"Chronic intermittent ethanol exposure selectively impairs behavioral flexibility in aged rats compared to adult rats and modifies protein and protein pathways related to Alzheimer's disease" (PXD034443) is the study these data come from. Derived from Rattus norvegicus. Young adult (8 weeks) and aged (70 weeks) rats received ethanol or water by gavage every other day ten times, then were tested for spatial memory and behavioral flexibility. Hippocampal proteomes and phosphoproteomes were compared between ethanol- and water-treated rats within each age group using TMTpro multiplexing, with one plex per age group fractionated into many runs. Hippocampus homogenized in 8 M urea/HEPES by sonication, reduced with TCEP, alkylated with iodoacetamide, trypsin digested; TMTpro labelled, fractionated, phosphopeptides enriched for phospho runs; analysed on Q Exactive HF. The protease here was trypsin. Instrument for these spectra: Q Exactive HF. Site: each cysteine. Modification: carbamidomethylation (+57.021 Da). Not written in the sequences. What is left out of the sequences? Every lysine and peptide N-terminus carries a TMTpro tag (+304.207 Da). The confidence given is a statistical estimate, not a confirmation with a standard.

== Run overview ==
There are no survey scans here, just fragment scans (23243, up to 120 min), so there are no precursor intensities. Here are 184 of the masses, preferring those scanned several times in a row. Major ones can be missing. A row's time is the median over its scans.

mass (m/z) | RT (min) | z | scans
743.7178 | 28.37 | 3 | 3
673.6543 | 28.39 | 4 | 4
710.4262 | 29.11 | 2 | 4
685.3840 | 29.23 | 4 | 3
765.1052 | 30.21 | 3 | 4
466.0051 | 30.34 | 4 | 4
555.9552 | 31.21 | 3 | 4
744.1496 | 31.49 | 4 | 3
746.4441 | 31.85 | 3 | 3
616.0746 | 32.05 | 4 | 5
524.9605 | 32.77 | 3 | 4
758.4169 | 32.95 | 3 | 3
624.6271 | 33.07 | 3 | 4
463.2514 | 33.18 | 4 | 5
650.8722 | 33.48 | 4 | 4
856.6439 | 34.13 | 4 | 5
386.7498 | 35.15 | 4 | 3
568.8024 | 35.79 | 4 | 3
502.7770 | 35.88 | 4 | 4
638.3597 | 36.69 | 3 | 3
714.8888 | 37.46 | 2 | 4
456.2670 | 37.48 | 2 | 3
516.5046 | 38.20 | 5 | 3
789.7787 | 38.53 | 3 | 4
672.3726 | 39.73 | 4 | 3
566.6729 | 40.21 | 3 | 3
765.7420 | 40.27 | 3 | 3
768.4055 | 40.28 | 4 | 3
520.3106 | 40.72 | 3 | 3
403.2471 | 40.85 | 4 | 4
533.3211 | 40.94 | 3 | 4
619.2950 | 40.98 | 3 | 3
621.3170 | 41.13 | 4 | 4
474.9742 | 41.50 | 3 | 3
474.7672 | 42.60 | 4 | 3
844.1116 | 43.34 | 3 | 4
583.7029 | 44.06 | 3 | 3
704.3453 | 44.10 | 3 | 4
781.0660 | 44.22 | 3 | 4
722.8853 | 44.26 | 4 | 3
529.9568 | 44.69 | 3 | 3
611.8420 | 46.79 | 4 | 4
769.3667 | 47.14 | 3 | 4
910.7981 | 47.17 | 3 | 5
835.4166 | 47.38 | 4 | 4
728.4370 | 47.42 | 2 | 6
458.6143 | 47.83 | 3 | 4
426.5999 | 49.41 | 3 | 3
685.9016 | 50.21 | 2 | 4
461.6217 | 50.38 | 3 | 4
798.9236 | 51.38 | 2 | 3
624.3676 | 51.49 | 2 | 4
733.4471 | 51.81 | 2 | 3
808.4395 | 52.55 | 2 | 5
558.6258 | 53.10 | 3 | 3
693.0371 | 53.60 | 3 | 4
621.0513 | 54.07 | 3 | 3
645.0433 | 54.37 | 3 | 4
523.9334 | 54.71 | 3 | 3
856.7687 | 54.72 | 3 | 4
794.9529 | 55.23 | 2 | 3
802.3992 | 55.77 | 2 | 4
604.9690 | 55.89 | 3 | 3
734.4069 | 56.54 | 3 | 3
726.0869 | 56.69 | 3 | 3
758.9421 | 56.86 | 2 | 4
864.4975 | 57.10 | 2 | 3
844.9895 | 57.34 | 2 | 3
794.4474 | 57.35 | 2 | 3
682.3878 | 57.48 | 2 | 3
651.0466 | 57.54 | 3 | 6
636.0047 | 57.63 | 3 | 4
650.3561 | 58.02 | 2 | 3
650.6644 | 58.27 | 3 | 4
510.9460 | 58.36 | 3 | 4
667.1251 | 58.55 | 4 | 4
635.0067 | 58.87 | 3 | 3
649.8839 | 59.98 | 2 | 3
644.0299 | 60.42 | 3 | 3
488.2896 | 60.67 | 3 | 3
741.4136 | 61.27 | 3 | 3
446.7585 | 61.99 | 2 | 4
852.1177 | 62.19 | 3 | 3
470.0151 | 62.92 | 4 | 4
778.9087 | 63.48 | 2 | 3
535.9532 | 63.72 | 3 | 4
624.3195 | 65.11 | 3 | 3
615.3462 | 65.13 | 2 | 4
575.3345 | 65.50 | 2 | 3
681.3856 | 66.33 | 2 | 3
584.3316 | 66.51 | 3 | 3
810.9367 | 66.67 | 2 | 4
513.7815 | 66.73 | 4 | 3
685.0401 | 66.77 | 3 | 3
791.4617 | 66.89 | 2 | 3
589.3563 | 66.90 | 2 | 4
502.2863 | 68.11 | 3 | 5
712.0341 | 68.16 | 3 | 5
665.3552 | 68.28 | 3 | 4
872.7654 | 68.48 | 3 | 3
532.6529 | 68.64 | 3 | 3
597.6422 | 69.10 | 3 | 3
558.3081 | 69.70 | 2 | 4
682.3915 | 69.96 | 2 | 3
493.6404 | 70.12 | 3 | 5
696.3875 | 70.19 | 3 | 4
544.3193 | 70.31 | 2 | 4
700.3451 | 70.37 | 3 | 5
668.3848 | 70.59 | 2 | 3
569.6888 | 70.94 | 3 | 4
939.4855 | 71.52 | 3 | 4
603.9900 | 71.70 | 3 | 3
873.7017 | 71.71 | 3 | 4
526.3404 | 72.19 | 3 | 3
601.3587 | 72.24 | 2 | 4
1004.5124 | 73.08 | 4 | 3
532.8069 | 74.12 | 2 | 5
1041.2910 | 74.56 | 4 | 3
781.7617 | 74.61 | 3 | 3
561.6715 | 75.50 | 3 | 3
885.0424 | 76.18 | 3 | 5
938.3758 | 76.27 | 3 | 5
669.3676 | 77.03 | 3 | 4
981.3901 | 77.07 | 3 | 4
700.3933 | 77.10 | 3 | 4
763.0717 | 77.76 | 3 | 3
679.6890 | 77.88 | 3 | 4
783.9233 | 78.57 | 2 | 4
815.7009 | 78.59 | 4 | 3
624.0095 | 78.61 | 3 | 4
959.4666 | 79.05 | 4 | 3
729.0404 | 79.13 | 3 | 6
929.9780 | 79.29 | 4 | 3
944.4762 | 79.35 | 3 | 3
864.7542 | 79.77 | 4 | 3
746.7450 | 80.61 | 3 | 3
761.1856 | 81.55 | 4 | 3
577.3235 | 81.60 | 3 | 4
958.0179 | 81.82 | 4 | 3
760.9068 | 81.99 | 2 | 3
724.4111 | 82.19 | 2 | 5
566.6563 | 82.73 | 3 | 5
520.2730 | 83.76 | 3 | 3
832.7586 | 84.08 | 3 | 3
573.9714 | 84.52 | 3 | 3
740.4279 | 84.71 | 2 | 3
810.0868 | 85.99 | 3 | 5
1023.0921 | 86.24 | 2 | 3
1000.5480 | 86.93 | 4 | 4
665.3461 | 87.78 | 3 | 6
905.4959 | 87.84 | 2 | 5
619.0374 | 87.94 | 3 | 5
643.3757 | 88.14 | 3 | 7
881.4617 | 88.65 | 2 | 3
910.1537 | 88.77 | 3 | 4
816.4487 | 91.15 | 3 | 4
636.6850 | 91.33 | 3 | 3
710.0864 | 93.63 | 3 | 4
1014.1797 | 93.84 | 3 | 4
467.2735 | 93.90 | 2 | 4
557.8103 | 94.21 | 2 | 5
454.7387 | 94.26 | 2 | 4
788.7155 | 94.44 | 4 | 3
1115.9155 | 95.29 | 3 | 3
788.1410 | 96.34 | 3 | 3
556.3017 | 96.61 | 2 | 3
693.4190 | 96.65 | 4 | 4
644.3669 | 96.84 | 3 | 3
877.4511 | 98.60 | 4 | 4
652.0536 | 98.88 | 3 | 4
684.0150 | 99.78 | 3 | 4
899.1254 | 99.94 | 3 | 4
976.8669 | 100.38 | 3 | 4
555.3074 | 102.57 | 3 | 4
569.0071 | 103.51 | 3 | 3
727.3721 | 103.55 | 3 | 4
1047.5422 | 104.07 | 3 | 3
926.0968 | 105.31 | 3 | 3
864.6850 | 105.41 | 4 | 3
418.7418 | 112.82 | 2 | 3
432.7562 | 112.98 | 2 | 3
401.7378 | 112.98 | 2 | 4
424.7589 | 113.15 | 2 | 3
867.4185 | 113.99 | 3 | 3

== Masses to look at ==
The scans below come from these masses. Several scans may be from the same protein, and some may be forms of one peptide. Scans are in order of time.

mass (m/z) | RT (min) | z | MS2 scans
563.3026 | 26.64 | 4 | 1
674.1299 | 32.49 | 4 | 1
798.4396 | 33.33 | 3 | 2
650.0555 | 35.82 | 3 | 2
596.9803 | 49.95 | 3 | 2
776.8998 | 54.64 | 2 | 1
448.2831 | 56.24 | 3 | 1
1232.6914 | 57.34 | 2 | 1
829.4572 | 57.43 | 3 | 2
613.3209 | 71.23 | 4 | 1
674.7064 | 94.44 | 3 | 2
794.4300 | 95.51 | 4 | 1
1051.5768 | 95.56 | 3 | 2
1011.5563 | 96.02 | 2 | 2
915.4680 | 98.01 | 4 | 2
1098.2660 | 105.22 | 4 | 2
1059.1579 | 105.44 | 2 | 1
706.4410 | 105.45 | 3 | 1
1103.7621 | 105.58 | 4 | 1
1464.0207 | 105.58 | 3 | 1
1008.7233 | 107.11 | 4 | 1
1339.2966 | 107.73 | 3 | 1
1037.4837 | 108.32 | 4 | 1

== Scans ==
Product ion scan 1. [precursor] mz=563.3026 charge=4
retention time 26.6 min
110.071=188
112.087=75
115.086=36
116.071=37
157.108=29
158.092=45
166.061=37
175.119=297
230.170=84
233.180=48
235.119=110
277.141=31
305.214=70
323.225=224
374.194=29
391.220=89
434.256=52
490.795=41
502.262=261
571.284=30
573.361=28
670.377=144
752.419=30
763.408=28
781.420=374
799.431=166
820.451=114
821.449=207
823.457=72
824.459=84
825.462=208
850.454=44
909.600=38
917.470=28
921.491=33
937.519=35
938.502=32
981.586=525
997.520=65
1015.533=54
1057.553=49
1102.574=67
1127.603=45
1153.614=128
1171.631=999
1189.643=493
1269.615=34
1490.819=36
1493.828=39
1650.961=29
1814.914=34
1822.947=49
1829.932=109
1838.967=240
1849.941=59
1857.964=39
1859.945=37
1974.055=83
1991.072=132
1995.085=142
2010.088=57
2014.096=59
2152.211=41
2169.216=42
Peak assignments: no ion series assigned
Call: unknown

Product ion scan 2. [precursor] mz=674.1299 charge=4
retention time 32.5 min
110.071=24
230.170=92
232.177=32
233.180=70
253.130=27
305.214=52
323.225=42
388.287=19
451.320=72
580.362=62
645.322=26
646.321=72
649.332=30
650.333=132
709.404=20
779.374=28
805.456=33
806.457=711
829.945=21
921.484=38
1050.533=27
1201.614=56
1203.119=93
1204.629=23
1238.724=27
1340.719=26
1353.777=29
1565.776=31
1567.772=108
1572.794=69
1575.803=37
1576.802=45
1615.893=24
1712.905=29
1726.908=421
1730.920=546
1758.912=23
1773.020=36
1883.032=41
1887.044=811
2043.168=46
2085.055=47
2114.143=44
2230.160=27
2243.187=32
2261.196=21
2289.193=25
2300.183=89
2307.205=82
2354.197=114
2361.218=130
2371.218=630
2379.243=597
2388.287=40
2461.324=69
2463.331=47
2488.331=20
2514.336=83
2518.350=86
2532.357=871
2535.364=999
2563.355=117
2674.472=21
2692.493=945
Peak assignments:
305.21: intact tag
451.32: y1
580.36: y2
650.33: b3
709.40: y3
779.37: b4
806.46: y4
921.48: y5
1340.72: b6
1353.78: y6
1773.02: b7
2114.14: b10
2243.19: b11
Call: TEDEKEKDPEEK
Est. probability: 90%

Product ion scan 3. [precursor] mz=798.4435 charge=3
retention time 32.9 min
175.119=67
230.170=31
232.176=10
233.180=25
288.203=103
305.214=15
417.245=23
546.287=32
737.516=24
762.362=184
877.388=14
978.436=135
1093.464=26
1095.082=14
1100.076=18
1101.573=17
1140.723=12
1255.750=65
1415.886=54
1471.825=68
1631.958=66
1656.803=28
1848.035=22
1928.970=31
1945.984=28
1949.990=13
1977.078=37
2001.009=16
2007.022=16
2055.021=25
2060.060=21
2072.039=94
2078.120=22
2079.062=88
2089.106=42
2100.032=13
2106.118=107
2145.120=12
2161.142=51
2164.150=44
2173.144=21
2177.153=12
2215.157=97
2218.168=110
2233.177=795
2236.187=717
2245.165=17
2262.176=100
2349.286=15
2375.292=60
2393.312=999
Peak assignments:
175.12: y1
288.20: y2
305.21: intact tag
417.25: y3
546.29: y4
737.52: b1
762.36: y6
877.39: y7
978.44: y8
1093.46: y9
1415.89: b4
1631.96: b6
1656.80: y11
1848.04: b8
1977.08: b9
2078.12: a10
2089.11: b10-17
2106.12: b10
2393.31: p
Call: KMKDTDSEEEIR
Est. probability: 99%

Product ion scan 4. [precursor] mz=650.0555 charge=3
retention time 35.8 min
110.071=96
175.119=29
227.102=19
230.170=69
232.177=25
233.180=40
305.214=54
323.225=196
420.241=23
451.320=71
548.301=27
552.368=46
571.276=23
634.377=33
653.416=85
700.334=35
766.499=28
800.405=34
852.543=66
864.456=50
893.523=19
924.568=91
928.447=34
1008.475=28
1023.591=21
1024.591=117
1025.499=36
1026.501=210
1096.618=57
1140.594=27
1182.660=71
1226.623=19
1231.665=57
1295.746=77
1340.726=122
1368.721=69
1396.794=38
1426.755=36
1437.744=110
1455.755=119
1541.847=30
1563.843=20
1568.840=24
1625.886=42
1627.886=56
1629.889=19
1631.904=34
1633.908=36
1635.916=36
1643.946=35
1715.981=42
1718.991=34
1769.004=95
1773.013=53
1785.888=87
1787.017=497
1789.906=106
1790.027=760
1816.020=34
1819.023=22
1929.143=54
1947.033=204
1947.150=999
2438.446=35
Peak assignments:
305.21: intact tag
451.32: y1
552.37: y2
653.42: y3
766.50: y4
852.54: b2
924.57: y6
1024.59: b4
1096.62: y8
1182.66: b6
1295.75: b7
1396.79: b8
Call: KDGDGTITTK
Est. probability: 90%

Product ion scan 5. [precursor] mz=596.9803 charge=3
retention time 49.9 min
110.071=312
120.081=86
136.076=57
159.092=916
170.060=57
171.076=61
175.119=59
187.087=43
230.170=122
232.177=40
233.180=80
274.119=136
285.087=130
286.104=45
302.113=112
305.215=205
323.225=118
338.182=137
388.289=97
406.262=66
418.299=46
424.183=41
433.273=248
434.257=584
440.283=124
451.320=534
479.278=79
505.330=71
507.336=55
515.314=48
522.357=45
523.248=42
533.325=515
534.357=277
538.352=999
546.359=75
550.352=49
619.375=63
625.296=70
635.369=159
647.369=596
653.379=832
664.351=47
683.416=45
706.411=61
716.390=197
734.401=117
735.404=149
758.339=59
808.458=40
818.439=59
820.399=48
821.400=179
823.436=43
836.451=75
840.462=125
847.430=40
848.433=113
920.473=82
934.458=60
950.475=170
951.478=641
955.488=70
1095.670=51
Peak assignments:
159.09: immonium W
274.12: int DW-28
302.11: int DW
305.22: intact tag
406.26: a1
434.26: b1
451.32: y1
505.33: a2
515.31: b2-18
533.33: b2
538.35: y2
619.38: a3
635.37: y3-18
647.37: b3
653.38: y3
706.41: a4
716.39: b4-18
734.40: b4
950.48: b6
Call: EVNSTDWDSK
Est. probability: 99%

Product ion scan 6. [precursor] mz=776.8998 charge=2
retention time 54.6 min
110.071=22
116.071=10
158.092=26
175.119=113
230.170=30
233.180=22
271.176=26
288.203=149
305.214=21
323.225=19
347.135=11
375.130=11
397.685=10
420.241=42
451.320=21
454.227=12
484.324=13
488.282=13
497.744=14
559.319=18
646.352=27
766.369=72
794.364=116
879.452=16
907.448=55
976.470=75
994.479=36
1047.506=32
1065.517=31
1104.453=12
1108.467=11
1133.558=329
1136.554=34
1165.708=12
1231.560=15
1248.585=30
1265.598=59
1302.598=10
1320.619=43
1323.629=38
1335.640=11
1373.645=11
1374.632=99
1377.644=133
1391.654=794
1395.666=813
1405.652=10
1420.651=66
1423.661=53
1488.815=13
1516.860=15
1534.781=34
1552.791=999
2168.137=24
Peak assignments:
158.09: y1-17
175.12: y1
271.18: y2-17
288.20: y2
305.21: intact tag
375.13: int GN(-17.03)GY
420.24: b1
488.28: y4
559.32: y5
646.35: y6
766.37: a5
794.36: b5
879.45: a6
907.45: b6
976.47: b7-18
994.48: b7
1047.51: b8-18
1065.52: b8
1133.56: y11
1136.55: b9
1265.60: b10
1552.79: p
Call: DGN(-17.03)GYISAAELR
Est. probability: 70%

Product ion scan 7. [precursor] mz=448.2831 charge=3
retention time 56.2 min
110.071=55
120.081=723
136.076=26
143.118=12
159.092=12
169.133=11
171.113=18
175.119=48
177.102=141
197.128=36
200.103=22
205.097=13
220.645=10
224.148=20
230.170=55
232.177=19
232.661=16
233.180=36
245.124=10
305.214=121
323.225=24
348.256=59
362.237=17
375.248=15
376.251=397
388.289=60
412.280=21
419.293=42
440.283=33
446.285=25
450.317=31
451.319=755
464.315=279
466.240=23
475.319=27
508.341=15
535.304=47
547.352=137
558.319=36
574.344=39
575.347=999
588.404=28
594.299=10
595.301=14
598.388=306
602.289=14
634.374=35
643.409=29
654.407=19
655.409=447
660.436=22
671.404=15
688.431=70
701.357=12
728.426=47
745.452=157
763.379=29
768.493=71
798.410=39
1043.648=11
Peak assignments:
120.08: immonium F
143.12: int LG-28
171.11: int LG
177.10: int GF-28
200.10: int AQ
205.10: int GF
305.21: intact tag
348.26: a1
376.25: b1
419.29: a2
451.32: y1
547.35: a3
558.32: b3-17
575.35: b3
598.39: y2
655.41: y3
660.44: a4
671.40: b4-17
688.43: b4
728.43: b5-17
745.45: b5
768.49: y4
Call: AAQLGFK
Est. probability: 99%

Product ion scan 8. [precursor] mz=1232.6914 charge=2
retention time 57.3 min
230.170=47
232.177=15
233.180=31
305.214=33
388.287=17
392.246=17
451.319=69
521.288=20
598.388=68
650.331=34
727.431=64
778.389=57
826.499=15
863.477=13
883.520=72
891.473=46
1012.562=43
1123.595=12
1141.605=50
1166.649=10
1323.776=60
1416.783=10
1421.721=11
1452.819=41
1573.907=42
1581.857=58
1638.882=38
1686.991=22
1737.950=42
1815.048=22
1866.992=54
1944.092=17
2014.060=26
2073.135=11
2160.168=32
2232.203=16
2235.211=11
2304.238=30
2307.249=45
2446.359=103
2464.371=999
Peak assignments:
305.21: intact tag
392.25: b1
451.32: y1
521.29: b2
598.39: y2
650.33: b3
727.43: y3
778.39: b4
826.50: y4
863.48: a5
883.52: y5
891.47: b5
1012.56: y6
1123.60: y7-18
1141.61: y7
1323.78: b6
1452.82: b7
1573.91: y8
1581.86: b8
1638.88: b9
1686.99: y9
1737.95: b10
1815.05: y10
1866.99: b11
1944.09: y11
2014.06: b12
2073.14: y12
2464.37: p
Call: SEEQLKEEGVEFK
Est. probability: 99%

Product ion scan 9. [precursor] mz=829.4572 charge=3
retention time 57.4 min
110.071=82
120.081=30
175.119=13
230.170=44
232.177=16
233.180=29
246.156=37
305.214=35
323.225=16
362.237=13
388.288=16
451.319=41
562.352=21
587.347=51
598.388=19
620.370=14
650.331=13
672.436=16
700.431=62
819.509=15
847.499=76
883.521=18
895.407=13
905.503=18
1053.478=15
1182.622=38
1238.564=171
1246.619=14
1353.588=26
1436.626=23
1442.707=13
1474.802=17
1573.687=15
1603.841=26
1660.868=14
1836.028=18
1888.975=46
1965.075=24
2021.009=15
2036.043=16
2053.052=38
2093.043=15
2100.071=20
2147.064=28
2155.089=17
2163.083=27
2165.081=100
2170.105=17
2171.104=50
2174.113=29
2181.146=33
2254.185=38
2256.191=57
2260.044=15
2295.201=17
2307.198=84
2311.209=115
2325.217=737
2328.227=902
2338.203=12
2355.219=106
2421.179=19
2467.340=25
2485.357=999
Peak assignments:
120.08: immonium F
305.21: intact tag
451.32: y1
598.39: y2
650.33: b3
883.52: y5
1474.80: b7
1603.84: b8
1660.87: b9
1888.98: b11
2036.04: b12
Call: SEEQLKEEGVEFK and a sodium ion in place of a proton (+21.982 Da), position not fixed by the fragments
Est. probability: 40%

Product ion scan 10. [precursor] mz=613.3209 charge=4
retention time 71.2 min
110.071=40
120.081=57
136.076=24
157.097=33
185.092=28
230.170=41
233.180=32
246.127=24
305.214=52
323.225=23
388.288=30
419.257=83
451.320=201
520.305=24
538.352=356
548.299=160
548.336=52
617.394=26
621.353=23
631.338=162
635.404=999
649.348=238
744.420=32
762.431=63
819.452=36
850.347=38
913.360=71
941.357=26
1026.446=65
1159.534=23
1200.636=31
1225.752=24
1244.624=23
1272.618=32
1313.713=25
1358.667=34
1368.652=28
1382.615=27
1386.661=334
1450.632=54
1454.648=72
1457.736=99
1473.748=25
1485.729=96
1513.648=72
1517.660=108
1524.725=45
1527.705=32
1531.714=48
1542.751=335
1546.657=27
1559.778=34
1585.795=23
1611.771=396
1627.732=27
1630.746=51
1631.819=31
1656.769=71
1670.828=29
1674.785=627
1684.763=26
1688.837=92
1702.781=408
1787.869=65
Peak assignments: no ion series assigned
Call: no peptide assigned

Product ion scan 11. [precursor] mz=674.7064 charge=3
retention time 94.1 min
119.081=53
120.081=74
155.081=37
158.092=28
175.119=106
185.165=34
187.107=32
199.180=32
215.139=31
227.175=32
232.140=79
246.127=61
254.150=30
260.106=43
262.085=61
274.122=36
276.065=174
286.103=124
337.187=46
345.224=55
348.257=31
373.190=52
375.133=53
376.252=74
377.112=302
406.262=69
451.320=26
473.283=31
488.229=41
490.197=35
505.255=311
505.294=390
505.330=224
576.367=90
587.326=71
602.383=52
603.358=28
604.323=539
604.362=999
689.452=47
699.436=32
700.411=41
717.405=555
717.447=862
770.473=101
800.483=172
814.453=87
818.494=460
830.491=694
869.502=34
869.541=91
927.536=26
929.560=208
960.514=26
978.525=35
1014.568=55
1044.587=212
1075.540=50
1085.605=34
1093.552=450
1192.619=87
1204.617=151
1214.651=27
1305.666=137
Peak assignments:
158.09: y1-17
175.12: y1
199.18: int LL-28
215.14: int IT
227.18: int LL
232.14: y2
246.13: int CI-28
260.11: int VC
262.09: int TC
274.12: int CI
276.07: int CD
345.22: y3
348.26: a1
373.19: int LVC
375.13: int CDV
376.25: b1
377.11: int TCD
488.23: y4-17
490.20: int ITCD
505.26: y4
505.29: b2
576.37: a3
604.32: y5
604.36: b3
689.45: a4
699.44: b4-18
717.41: y6
717.45: b4
800.48: b5-18
818.49: b5
830.49: y7
929.56: y8
960.51: b6-18
978.53: b6
1044.59: y9
1075.54: b7-18
1093.55: b7
1192.62: b8
1204.62: y10
1305.67: y11
Call: AEVITCDVLLVCIGR
Est. probability: 99%

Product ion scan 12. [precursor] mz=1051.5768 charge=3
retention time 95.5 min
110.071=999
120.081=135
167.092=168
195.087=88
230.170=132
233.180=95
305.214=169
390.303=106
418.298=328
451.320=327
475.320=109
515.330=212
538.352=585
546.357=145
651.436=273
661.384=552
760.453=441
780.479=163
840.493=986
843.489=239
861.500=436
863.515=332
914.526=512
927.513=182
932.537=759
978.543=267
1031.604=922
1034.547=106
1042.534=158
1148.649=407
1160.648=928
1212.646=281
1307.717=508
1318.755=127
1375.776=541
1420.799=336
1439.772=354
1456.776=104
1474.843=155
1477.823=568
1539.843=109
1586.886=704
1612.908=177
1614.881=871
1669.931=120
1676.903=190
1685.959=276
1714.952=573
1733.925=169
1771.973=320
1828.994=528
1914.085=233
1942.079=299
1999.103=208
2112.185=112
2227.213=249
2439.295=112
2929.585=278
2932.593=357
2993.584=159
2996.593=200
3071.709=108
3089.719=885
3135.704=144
Peak assignments:
110.07: immonium H
120.08: immonium F
167.09: int GH-28
195.09: int GH
305.21: intact tag
390.30: a1
418.30: b1
451.32: y1
475.32: b2
538.35: y2
546.36: b3
651.44: y3
661.38: b4
760.45: b5
780.48: y4
843.49: b6-18
861.50: b6
863.52: y5-64
914.53: b7-18
927.51: y5
932.54: b7
978.54: y6-64
1031.60: b8
1042.53: y6
1148.65: y8-64
1160.65: b9
1212.65: y8
1307.72: b10
1318.76: y10-64
1375.78: y11-64
1420.80: b11
1439.77: y11
1474.84: y12-64
1477.82: b12
1586.89: a13
1614.88: b13
1828.99: y15-17
Call: LGADVTAVEFLGHVGGIGIDM(+15.99)EISK
Est. probability: 99%

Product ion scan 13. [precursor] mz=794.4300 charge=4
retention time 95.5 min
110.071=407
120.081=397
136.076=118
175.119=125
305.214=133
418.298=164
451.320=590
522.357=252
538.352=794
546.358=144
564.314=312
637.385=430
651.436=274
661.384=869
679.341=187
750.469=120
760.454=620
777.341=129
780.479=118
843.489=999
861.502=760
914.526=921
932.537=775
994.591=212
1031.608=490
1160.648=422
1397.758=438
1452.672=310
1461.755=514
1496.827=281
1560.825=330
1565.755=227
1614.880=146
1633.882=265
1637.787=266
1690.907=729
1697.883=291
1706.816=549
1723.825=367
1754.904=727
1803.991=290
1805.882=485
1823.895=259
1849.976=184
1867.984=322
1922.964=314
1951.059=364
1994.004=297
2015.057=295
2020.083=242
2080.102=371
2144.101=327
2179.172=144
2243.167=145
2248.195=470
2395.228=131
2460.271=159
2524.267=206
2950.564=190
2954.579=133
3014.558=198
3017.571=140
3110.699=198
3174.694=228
Against scan 12, the neutral mass is about 21.98 Da heavier. Recurring here: that scan's b7, b8, b9, b13, y1, y2, y3 and y4. Moved by the same mass: that scan's y11 to 1461.76.
Peak assignments:
110.07: immonium H
120.08: immonium F
305.21: intact tag
418.30: b1
451.32: y1
538.35: y2
546.36: b3
651.44: y3
661.38: b4
760.45: b5
780.48: y4
843.49: b6-18
861.50: b6
914.53: b7-18
932.54: b7
1031.61: b8
1160.65: b9
1397.76: y11-64
1461.76: y11
1496.83: y12-64
1560.83: y12
1614.88: b13
1633.88: y13-64
1690.91: y14-64
1697.88: y13
1754.90: y14
1803.99: y15-64
1849.98: y15-18
1867.98: y15
1951.06: y16-64
2015.06: y16
2080.10: y17-64
2144.10: y17
2179.17: y18-64
2243.17: y18
2248.20: b20
2395.23: b21
2460.27: b22-64
2524.27: b22
3174.69: p
Call: LGADVTAVEFLGHVGGIGIDM(+15.99)EISK with a sodium ion in place of a proton (+21.982 Da) (unlocalised)
Est. probability: 90%

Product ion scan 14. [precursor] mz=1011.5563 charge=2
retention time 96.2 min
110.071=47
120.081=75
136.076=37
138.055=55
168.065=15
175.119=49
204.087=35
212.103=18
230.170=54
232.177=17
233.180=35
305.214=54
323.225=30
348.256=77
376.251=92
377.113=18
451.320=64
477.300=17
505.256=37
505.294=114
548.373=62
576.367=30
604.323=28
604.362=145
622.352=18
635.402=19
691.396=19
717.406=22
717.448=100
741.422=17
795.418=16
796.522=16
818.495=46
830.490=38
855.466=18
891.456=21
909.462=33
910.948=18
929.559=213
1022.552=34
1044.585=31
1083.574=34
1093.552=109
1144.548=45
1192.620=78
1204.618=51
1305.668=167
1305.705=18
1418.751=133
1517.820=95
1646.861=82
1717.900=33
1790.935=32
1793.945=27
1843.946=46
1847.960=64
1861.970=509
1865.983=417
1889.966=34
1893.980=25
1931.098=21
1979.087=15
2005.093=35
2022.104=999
Same neutral mass as scan 11, at another charge, but 2 min later. Shared peaks include that scan's y4, y5, y6, y7, y8, y9, y10 and y11.
Peak assignments:
175.12: y1
305.21: intact tag
348.26: a1
376.25: b1
377.11: int TCD
477.30: a2
505.26: y4
505.29: b2
576.37: a3
604.32: y5
604.36: b3
717.41: y6
717.45: b4
818.50: b5
830.49: y7
929.56: y8
1044.59: y9
1093.55: b7
1192.62: b8
1204.62: y10
1305.67: y11
1305.71: b9
1418.75: y12
1517.82: y13
1646.86: y14
2022.10: p
Call: AEVITCDVLLVCIGR
Est. probability: 99%

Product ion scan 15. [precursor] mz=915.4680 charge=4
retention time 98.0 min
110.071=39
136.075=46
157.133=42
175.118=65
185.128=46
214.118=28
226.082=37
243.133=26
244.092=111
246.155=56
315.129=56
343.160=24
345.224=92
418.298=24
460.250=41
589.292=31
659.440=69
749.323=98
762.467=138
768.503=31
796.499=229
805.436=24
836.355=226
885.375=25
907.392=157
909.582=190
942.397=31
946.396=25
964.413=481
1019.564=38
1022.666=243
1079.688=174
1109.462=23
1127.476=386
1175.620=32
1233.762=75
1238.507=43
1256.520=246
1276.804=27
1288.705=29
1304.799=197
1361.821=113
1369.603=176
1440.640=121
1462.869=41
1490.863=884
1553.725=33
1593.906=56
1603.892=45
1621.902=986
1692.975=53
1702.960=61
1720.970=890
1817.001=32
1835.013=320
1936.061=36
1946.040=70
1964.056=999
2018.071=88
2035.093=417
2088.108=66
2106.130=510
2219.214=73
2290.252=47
Peak assignments:
110.07: immonium H
136.08: immonium Y
157.13: int AL-28
175.12: y1
185.13: int AL
214.12: int VN
226.08: int NE-18
243.13: int LE
244.09: int NE
246.16: y2
315.13: int NEA
343.16: int VNE
345.22: y3
418.30: b1
460.25: y4
589.29: y5
659.44: b4
749.32: y6
768.50: a5
796.50: b5
836.36: y7
907.39: y8
909.58: b6
946.40: y9-18
964.41: y9
1022.67: b7
1079.69: b8
1109.46: y10-18
1127.48: y10
1233.76: b10
1238.51: y11-18
1256.52: y11
1276.80: a11
1304.80: b11
1361.82: b12
1369.60: y12
1440.64: y13
1462.87: a13
1490.86: b13
1553.73: y14
1593.91: a14
1603.89: b14-18
1621.90: b14
1692.98: a15
1702.96: b15-18
1720.97: b15
1817.00: b16-18
1835.01: b16
1936.06: a17
1946.04: b17-18
1964.06: b17
2018.07: b18-17
2035.09: b18
2088.11: b19-18
2106.13: b19
2219.21: b20
2290.25: b21
Call: ILGAHILGPGAGEMVNEAALALEYGASCEDVAR
Est. probability: 99%

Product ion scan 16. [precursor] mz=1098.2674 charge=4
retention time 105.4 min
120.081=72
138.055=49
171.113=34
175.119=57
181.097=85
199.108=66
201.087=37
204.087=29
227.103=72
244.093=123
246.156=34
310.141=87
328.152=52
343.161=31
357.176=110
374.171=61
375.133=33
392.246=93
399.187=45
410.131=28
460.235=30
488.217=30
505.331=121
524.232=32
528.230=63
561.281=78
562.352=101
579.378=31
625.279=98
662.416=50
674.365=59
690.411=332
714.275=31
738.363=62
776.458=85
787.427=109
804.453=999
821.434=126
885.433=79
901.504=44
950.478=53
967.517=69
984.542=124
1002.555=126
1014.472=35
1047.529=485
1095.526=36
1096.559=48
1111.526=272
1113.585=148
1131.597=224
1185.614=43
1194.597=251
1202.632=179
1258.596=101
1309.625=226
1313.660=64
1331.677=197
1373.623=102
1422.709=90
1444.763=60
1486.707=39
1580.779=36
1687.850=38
Peak assignments:
120.08: immonium F
171.11: int LG
175.12: y1
181.10: int PT-18
199.11: int PT
201.09: int EA
227.10: int PE
244.09: int QD
246.16: y2
310.14: int PTE-18
328.15: int PTE
343.16: int NEV
357.18: int LQD
374.17: int FPE
375.13: int QDM
392.25: b1
399.19: int PTEA
460.24: y4-64
488.22: int LQDM
505.33: b2
524.23: y4
528.23: int PTEAE
561.28: y5-64
562.35: b3
625.28: y5
662.42: a4
674.37: y6-64
690.41: b4
738.36: y6
776.46: a5
787.43: b5-17
804.45: b5
821.43: y7-64
885.43: y7
901.50: b6
950.48: y8-64
984.54: b7-18
1002.56: b7
1014.47: y8
1047.53: y9-64
1111.53: y9
1113.59: b8-18
1131.60: b8
1185.61: b9-17
1194.60: y10-64
1202.63: b9
1258.60: y10
1309.63: y11-64
1313.66: b10-18
1331.68: b10
1373.62: y11
1422.71: y12-64
1444.76: b11
1486.71: y12
1580.78: y14-64
1687.85: b13
Call: SLGQNPTEAELQDMINEVDADGNGTIDFPEFLTMM(+15.99)AR
Est. probability: 55%
Close rivals: SLGQNPTEAELQDMINEVDADGNGTIDFPEFLTM(+15.99)MAR - 45%

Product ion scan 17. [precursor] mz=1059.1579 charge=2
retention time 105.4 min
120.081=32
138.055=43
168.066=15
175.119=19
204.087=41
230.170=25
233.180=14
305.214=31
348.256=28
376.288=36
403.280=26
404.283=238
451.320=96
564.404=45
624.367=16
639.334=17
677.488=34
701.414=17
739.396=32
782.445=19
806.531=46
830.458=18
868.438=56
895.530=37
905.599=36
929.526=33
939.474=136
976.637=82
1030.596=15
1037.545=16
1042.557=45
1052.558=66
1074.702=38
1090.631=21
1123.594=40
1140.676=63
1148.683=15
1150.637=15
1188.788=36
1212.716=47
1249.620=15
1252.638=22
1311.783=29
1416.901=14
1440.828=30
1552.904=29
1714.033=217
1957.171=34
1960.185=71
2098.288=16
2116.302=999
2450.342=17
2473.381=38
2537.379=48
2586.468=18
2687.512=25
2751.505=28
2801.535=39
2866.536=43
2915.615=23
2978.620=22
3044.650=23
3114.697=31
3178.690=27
Peak assignments:
305.21: intact tag
376.29: a1
404.28: b1
451.32: y1
564.40: y2
639.33: int PAEEVL
677.49: y3
701.41: b4
806.53: y4
830.46: b5
905.60: y5
929.53: b6
976.64: y6
1188.79: y8
1212.72: b9
1311.78: b10
1416.90: y10
1440.83: b11
1714.03: y13
Call: VPAEEVLVAVELLK
Est. probability: 99%

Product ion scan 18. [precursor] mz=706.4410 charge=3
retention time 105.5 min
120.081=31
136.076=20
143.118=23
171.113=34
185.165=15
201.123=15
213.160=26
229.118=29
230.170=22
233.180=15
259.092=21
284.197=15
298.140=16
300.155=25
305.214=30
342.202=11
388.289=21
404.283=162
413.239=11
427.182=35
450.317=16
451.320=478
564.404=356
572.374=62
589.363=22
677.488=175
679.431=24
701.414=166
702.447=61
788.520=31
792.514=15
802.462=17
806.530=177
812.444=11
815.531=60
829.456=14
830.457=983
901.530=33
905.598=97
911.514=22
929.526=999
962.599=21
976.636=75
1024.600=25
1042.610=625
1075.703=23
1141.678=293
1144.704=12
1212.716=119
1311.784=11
The same neutral mass as scan 17, at another charge and at about the same time. Recurring here: that scan's b9, b10, y1, y2, y3, y4, y5 and y6.
Peak assignments:
143.12: int VA-28
171.11: int VA
185.17: int VL-28
201.12: int EV-28
213.16: int VL
229.12: int EV
259.09: int EE
284.20: int LVA
298.14: int PAE
300.16: int AVE
305.21: intact tag
342.20: int EVL
404.28: b1
413.24: int AVEL
427.18: int PAEE
451.32: y1
564.40: y2
572.37: b3
677.49: y3
701.41: b4
788.52: y4-18
802.46: a5
806.53: y4
812.44: b5-18
830.46: b5
901.53: a6
905.60: y5
911.51: b6-18
929.53: b6
976.64: y6
1024.60: b7-18
1042.61: b7
1075.70: y7
1141.68: b8
1212.72: b9
1311.78: b10
Call: VPAEEVLVAVELLK
Est. probability: 99%

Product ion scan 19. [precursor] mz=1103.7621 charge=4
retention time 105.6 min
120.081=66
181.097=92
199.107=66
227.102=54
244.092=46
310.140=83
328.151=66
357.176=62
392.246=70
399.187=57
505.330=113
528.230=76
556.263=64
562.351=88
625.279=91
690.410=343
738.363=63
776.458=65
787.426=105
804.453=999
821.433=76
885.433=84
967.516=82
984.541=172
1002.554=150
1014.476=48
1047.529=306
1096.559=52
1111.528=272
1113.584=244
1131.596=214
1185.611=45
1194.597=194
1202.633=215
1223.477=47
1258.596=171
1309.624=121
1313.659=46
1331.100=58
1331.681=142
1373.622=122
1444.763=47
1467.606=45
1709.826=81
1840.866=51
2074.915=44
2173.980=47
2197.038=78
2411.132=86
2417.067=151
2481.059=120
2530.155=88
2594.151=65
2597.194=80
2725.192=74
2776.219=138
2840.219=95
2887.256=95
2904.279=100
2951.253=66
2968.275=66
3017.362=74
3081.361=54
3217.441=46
Peak assignments: no ion series assigned
Call: no reliable match

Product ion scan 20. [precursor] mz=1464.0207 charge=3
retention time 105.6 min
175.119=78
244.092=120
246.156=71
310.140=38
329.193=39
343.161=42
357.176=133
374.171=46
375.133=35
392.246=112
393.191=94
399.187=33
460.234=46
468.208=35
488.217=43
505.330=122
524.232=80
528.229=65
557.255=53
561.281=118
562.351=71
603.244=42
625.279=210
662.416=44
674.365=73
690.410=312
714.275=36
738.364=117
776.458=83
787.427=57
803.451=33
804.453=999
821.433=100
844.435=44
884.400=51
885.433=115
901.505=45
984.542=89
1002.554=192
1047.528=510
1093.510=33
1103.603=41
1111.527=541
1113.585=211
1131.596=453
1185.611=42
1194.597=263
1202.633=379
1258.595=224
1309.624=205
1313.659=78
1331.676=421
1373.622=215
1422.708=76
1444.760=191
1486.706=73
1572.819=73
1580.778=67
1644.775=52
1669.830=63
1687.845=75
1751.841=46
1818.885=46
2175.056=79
Peak assignments:
175.12: y1
244.09: int QD
246.16: y2
329.19: y3-64
343.16: int NEV
357.18: int LQD
374.17: int FPE
375.13: int QDM
392.25: b1
393.19: y3
399.19: int PTEA
460.23: y4-64
488.22: int LQDM
505.33: b2
524.23: y4
528.23: int PTEAE
561.28: y5-64
562.35: b3
625.28: y5
662.42: a4
674.37: y6-64
690.41: b4
738.36: y6
776.46: a5
787.43: b5-17
804.45: b5
821.43: y7-64
885.43: y7
901.51: b6
984.54: b7-18
1002.55: b7
1047.53: y9-64
1093.51: y9-18
1103.60: a8
1111.53: y9
1113.59: b8-18
1131.60: b8
1185.61: b9-17
1194.60: y10-64
1202.63: b9
1258.60: y10
1309.62: y11-64
1313.66: b10-18
1331.68: b10
1373.62: y11
1422.71: y12-64
1444.76: b11
1486.71: y12
1572.82: b12
1580.78: y14-64
1644.78: y14
1669.83: b13-18
1687.85: b13
1751.84: y16-64
1818.89: b14
2175.06: b17
Call: SLGQNPTEAELQDMINEVDADGNGTIDFPEFLTMM(+15.99)AR
Est. probability: 95%
Close rivals: SLGQNPTEAELQDMINEVDADGNGTIDFPEFLTM(+15.99)MAR - 5%

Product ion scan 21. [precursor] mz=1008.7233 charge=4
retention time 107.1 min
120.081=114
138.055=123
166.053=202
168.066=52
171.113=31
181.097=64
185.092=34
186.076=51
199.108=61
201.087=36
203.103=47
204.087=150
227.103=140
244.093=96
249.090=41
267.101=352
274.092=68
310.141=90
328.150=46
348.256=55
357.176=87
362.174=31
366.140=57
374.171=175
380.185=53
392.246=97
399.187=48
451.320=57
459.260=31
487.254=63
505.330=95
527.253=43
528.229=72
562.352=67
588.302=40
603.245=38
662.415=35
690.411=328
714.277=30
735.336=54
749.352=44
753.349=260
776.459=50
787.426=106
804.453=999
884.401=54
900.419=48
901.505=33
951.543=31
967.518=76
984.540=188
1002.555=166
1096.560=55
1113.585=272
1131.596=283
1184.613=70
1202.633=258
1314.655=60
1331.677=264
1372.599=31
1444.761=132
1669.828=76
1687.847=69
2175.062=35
Compared with scan 20, this peptide measures about 358.18 Da lighter. The peaks in common include scan 20's b6, b7, b8, b9, b10, b11, b13 and b17. Shifted by that mass: that scan's y4 to 166.05 (y1 here), y5 to 267.10 (y2 here), y6 to 380.19 (y3 here), y7 to 527.25 (y4 here), y9 to 753.35 (y6 here).
Peak assignments:
120.08: immonium F
166.05: y1
171.11: int LG
181.10: int PT-18
199.11: int PT
201.09: int EA
203.10: y2-64
227.10: int PE
244.09: int QD
249.09: y2-18
267.10: y2
310.14: int PTE-18
328.15: int PTE
357.18: int LQD
362.17: y3-18
374.17: int FPE
380.19: y3
392.25: b1
399.19: int PTEA
487.25: int PEFL
505.33: b2
527.25: y4
528.23: int PTEAE
562.35: b3
588.30: int PEFLT
662.42: a4
690.41: b4
735.34: y6-18
753.35: y6
776.46: a5
787.43: b5-17
804.45: b5
900.42: y7
901.51: b6
984.54: b7-18
1002.56: b7
1113.59: b8-18
1131.60: b8
1184.61: b9-18
1202.63: b9
1314.66: b10-17
1331.68: b10
1444.76: b11
1669.83: b13-18
1687.85: b13
2175.06: b17
Call: SLGQNPTEAELQDMINEVDADGNGTIDFPEFLTM(+15.99)
Est. probability: 99%

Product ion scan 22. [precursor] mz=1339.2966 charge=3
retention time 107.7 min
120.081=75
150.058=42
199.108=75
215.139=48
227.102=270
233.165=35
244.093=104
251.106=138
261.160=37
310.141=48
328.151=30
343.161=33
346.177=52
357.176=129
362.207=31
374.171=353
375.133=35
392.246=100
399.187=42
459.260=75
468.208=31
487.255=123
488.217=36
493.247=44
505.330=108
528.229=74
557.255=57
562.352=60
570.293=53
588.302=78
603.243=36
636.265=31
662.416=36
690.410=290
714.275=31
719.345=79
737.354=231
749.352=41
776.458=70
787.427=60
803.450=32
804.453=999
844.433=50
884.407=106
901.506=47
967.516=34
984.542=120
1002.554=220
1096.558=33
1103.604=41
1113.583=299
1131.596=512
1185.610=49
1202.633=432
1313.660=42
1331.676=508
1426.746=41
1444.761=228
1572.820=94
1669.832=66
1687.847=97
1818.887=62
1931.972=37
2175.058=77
Relative to scan 21, the neutral mass is about 16.00 Da lighter. Shared peaks include that scan's b6, b7, b8, b9, b10, b11, b13 and b17. Shifted by that mass: that scan's y1 to 150.06, y2 to 251.11, y6 to 737.35.
Peak assignments:
120.08: immonium F
150.06: y1
199.11: int PT
215.14: int TI
227.10: int PE
233.17: int FL-28
244.09: int QD
251.11: y2
261.16: int FL
310.14: int PTE-18
328.15: int PTE
343.16: int NEV
346.18: y3-18
357.18: int LQD
362.21: int FLT
374.17: int FPE
375.13: int QDM
392.25: b1
399.19: int PTEA
487.26: int PEFL
488.22: int LQDM
493.25: y4-18
505.33: b2
528.23: int PTEAE
562.35: b3
588.30: int PEFLT
662.42: a4
690.41: b4
719.35: y6-18
737.35: y6
776.46: a5
787.43: b5-17
804.45: b5
901.51: b6
984.54: b7-18
1002.55: b7
1103.60: a8
1113.58: b8-18
1131.60: b8
1185.61: b9-17
1202.63: b9
1313.66: b10-18
1331.68: b10
1426.75: b11-18
1444.76: b11
1572.82: b12
1669.83: b13-18
1687.85: b13
1818.89: b14
1931.97: b15
2175.06: b17
Call: SLGQNPTEAELQDMINEVDADGNGTIDFPEFLTM
Est. probability: 99%

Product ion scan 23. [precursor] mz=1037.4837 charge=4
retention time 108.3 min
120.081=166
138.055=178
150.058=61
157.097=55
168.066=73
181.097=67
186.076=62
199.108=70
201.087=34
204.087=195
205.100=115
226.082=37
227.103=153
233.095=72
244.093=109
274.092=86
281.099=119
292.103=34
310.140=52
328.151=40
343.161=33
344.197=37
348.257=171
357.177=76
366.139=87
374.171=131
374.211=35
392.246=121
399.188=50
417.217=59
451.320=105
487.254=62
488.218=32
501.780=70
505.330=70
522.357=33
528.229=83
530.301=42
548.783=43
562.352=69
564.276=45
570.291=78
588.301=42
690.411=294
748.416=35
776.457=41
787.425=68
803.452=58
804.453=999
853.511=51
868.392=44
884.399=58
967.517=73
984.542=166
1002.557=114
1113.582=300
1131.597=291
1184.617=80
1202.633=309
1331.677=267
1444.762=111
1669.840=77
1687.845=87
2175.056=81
Compared with scan 22, this peptide measures about 131.04 Da heavier. The peaks in common include that scan's b7, b8, b9, b10, b11, b13, b17 and y1. Moved by the same mass: scan 22's y6 to 868.39 (y7 here).
Peak assignments:
120.08: immonium F
150.06: y1
181.10: int PT-18
199.11: int PT
201.09: int EA
205.10: int TM-28
227.10: int PE
233.10: int TM
244.09: int QD
281.10: y2
310.14: int PTE-18
328.15: int PTE
343.16: int NEV
357.18: int LQD
374.17: int FPE
392.25: b1
399.19: int PTEA
487.25: int PEFL
488.22: int LQDM
505.33: b2
528.23: int PTEAE
562.35: b3
588.30: int PEFLT
690.41: b4
776.46: a5
787.43: b5-17
804.45: b5
868.39: y7
984.54: b7-18
1002.56: b7
1113.58: b8-18
1131.60: b8
1184.62: b9-18
1202.63: b9
1331.68: b10
1444.76: b11
1669.84: b13-18
1687.85: b13
2175.06: b17
Call: SLGQNPTEAELQDMINEVDADGNGTIDFPEFLTMM
Est. probability: 90%

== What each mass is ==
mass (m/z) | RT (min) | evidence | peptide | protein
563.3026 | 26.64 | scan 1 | unassigned | -
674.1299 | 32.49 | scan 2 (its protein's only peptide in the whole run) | TEDEKEKDPEEK | Hdac1 (rests on one peptide)
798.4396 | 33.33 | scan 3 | KMKDTDSEEEIR | Calm1 (or a close relative)
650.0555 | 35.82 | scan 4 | KDGDGTITTK | Calm1
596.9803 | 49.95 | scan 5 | EVNSTDWDSK | Chmp7
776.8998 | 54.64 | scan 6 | DGN(-17.03)GYISAAELR (uncertain) | Calm1, if the peptide is right
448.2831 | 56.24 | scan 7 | AAQLGFK | Dld
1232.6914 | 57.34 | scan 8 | SEEQLKEEGVEFK | Dld
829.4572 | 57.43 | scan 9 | SEEQLKEEGVEFK + a sodium ion in place of a proton (+21.982 Da) (site open) (only a guess) | Dld, if the peptide is right
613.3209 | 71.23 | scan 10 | unassigned | -
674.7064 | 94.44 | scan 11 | AEVITCDVLLVCIGR | Dld
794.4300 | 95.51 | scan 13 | LGADVTAVEFLGHVGGIGIDM(+15.99)EISK + a sodium ion in place of a proton (+21.982 Da) (site open) | Dld
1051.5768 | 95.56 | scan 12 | LGADVTAVEFLGHVGGIGIDM(+15.99)EISK | Dld
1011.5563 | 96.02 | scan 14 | AEVITCDVLLVCIGR | Dld
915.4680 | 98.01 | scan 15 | ILGAHILGPGAGEMVNEAALALEYGASCEDVAR | Dld
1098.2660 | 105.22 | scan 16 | SLGQNPTEAELQDMINEVDADGNGTIDFPEFLTMM(+15.99)AR (site uncertain) | Calm1
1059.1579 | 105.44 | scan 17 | VPAEEVLVAVELLK | Chmp7
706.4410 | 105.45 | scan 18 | VPAEEVLVAVELLK | Chmp7
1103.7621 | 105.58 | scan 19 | unassigned | -
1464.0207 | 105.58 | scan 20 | SLGQNPTEAELQDMINEVDADGNGTIDFPEFLTMM(+15.99)AR (site uncertain) | Calm1
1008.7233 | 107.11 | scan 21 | SLGQNPTEAELQDMINEVDADGNGTIDFPEFLTM(+15.99) | Calm1
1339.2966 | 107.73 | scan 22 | SLGQNPTEAELQDMINEVDADGNGTIDFPEFLTM | Calm1
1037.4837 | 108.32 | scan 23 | SLGQNPTEAELQDMINEVDADGNGTIDFPEFLTMM | Calm1

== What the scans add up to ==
- Scans 3, 4, 16, 20, 21, 22 and 23: 5 peptides of Calmodulin-1 (Calm1, P0DP29). These scans cover residues 22-31 and 39-87 of its 149 residues. 1 of the peptides could also come from a close relative. Scan 6 may belong here too.
- Scans 5, 17 and 18: 2 peptides of Charged multivesicular body protein 7 (Chmp7, D4A7H9). These scans cover residues 43-52 and 144-157 of its 450 residues.
- Scans 7, 8, 11, 12, 13, 14 and 15: 5 peptides of Dihydrolipoyl dehydrogenase, mitochondrial (Dld, Q6P6R2). These scans cover residues 60-66, 235-259, 301-315, 405-417 and 450-482 of its 509 residues. Scan 9 may belong here too.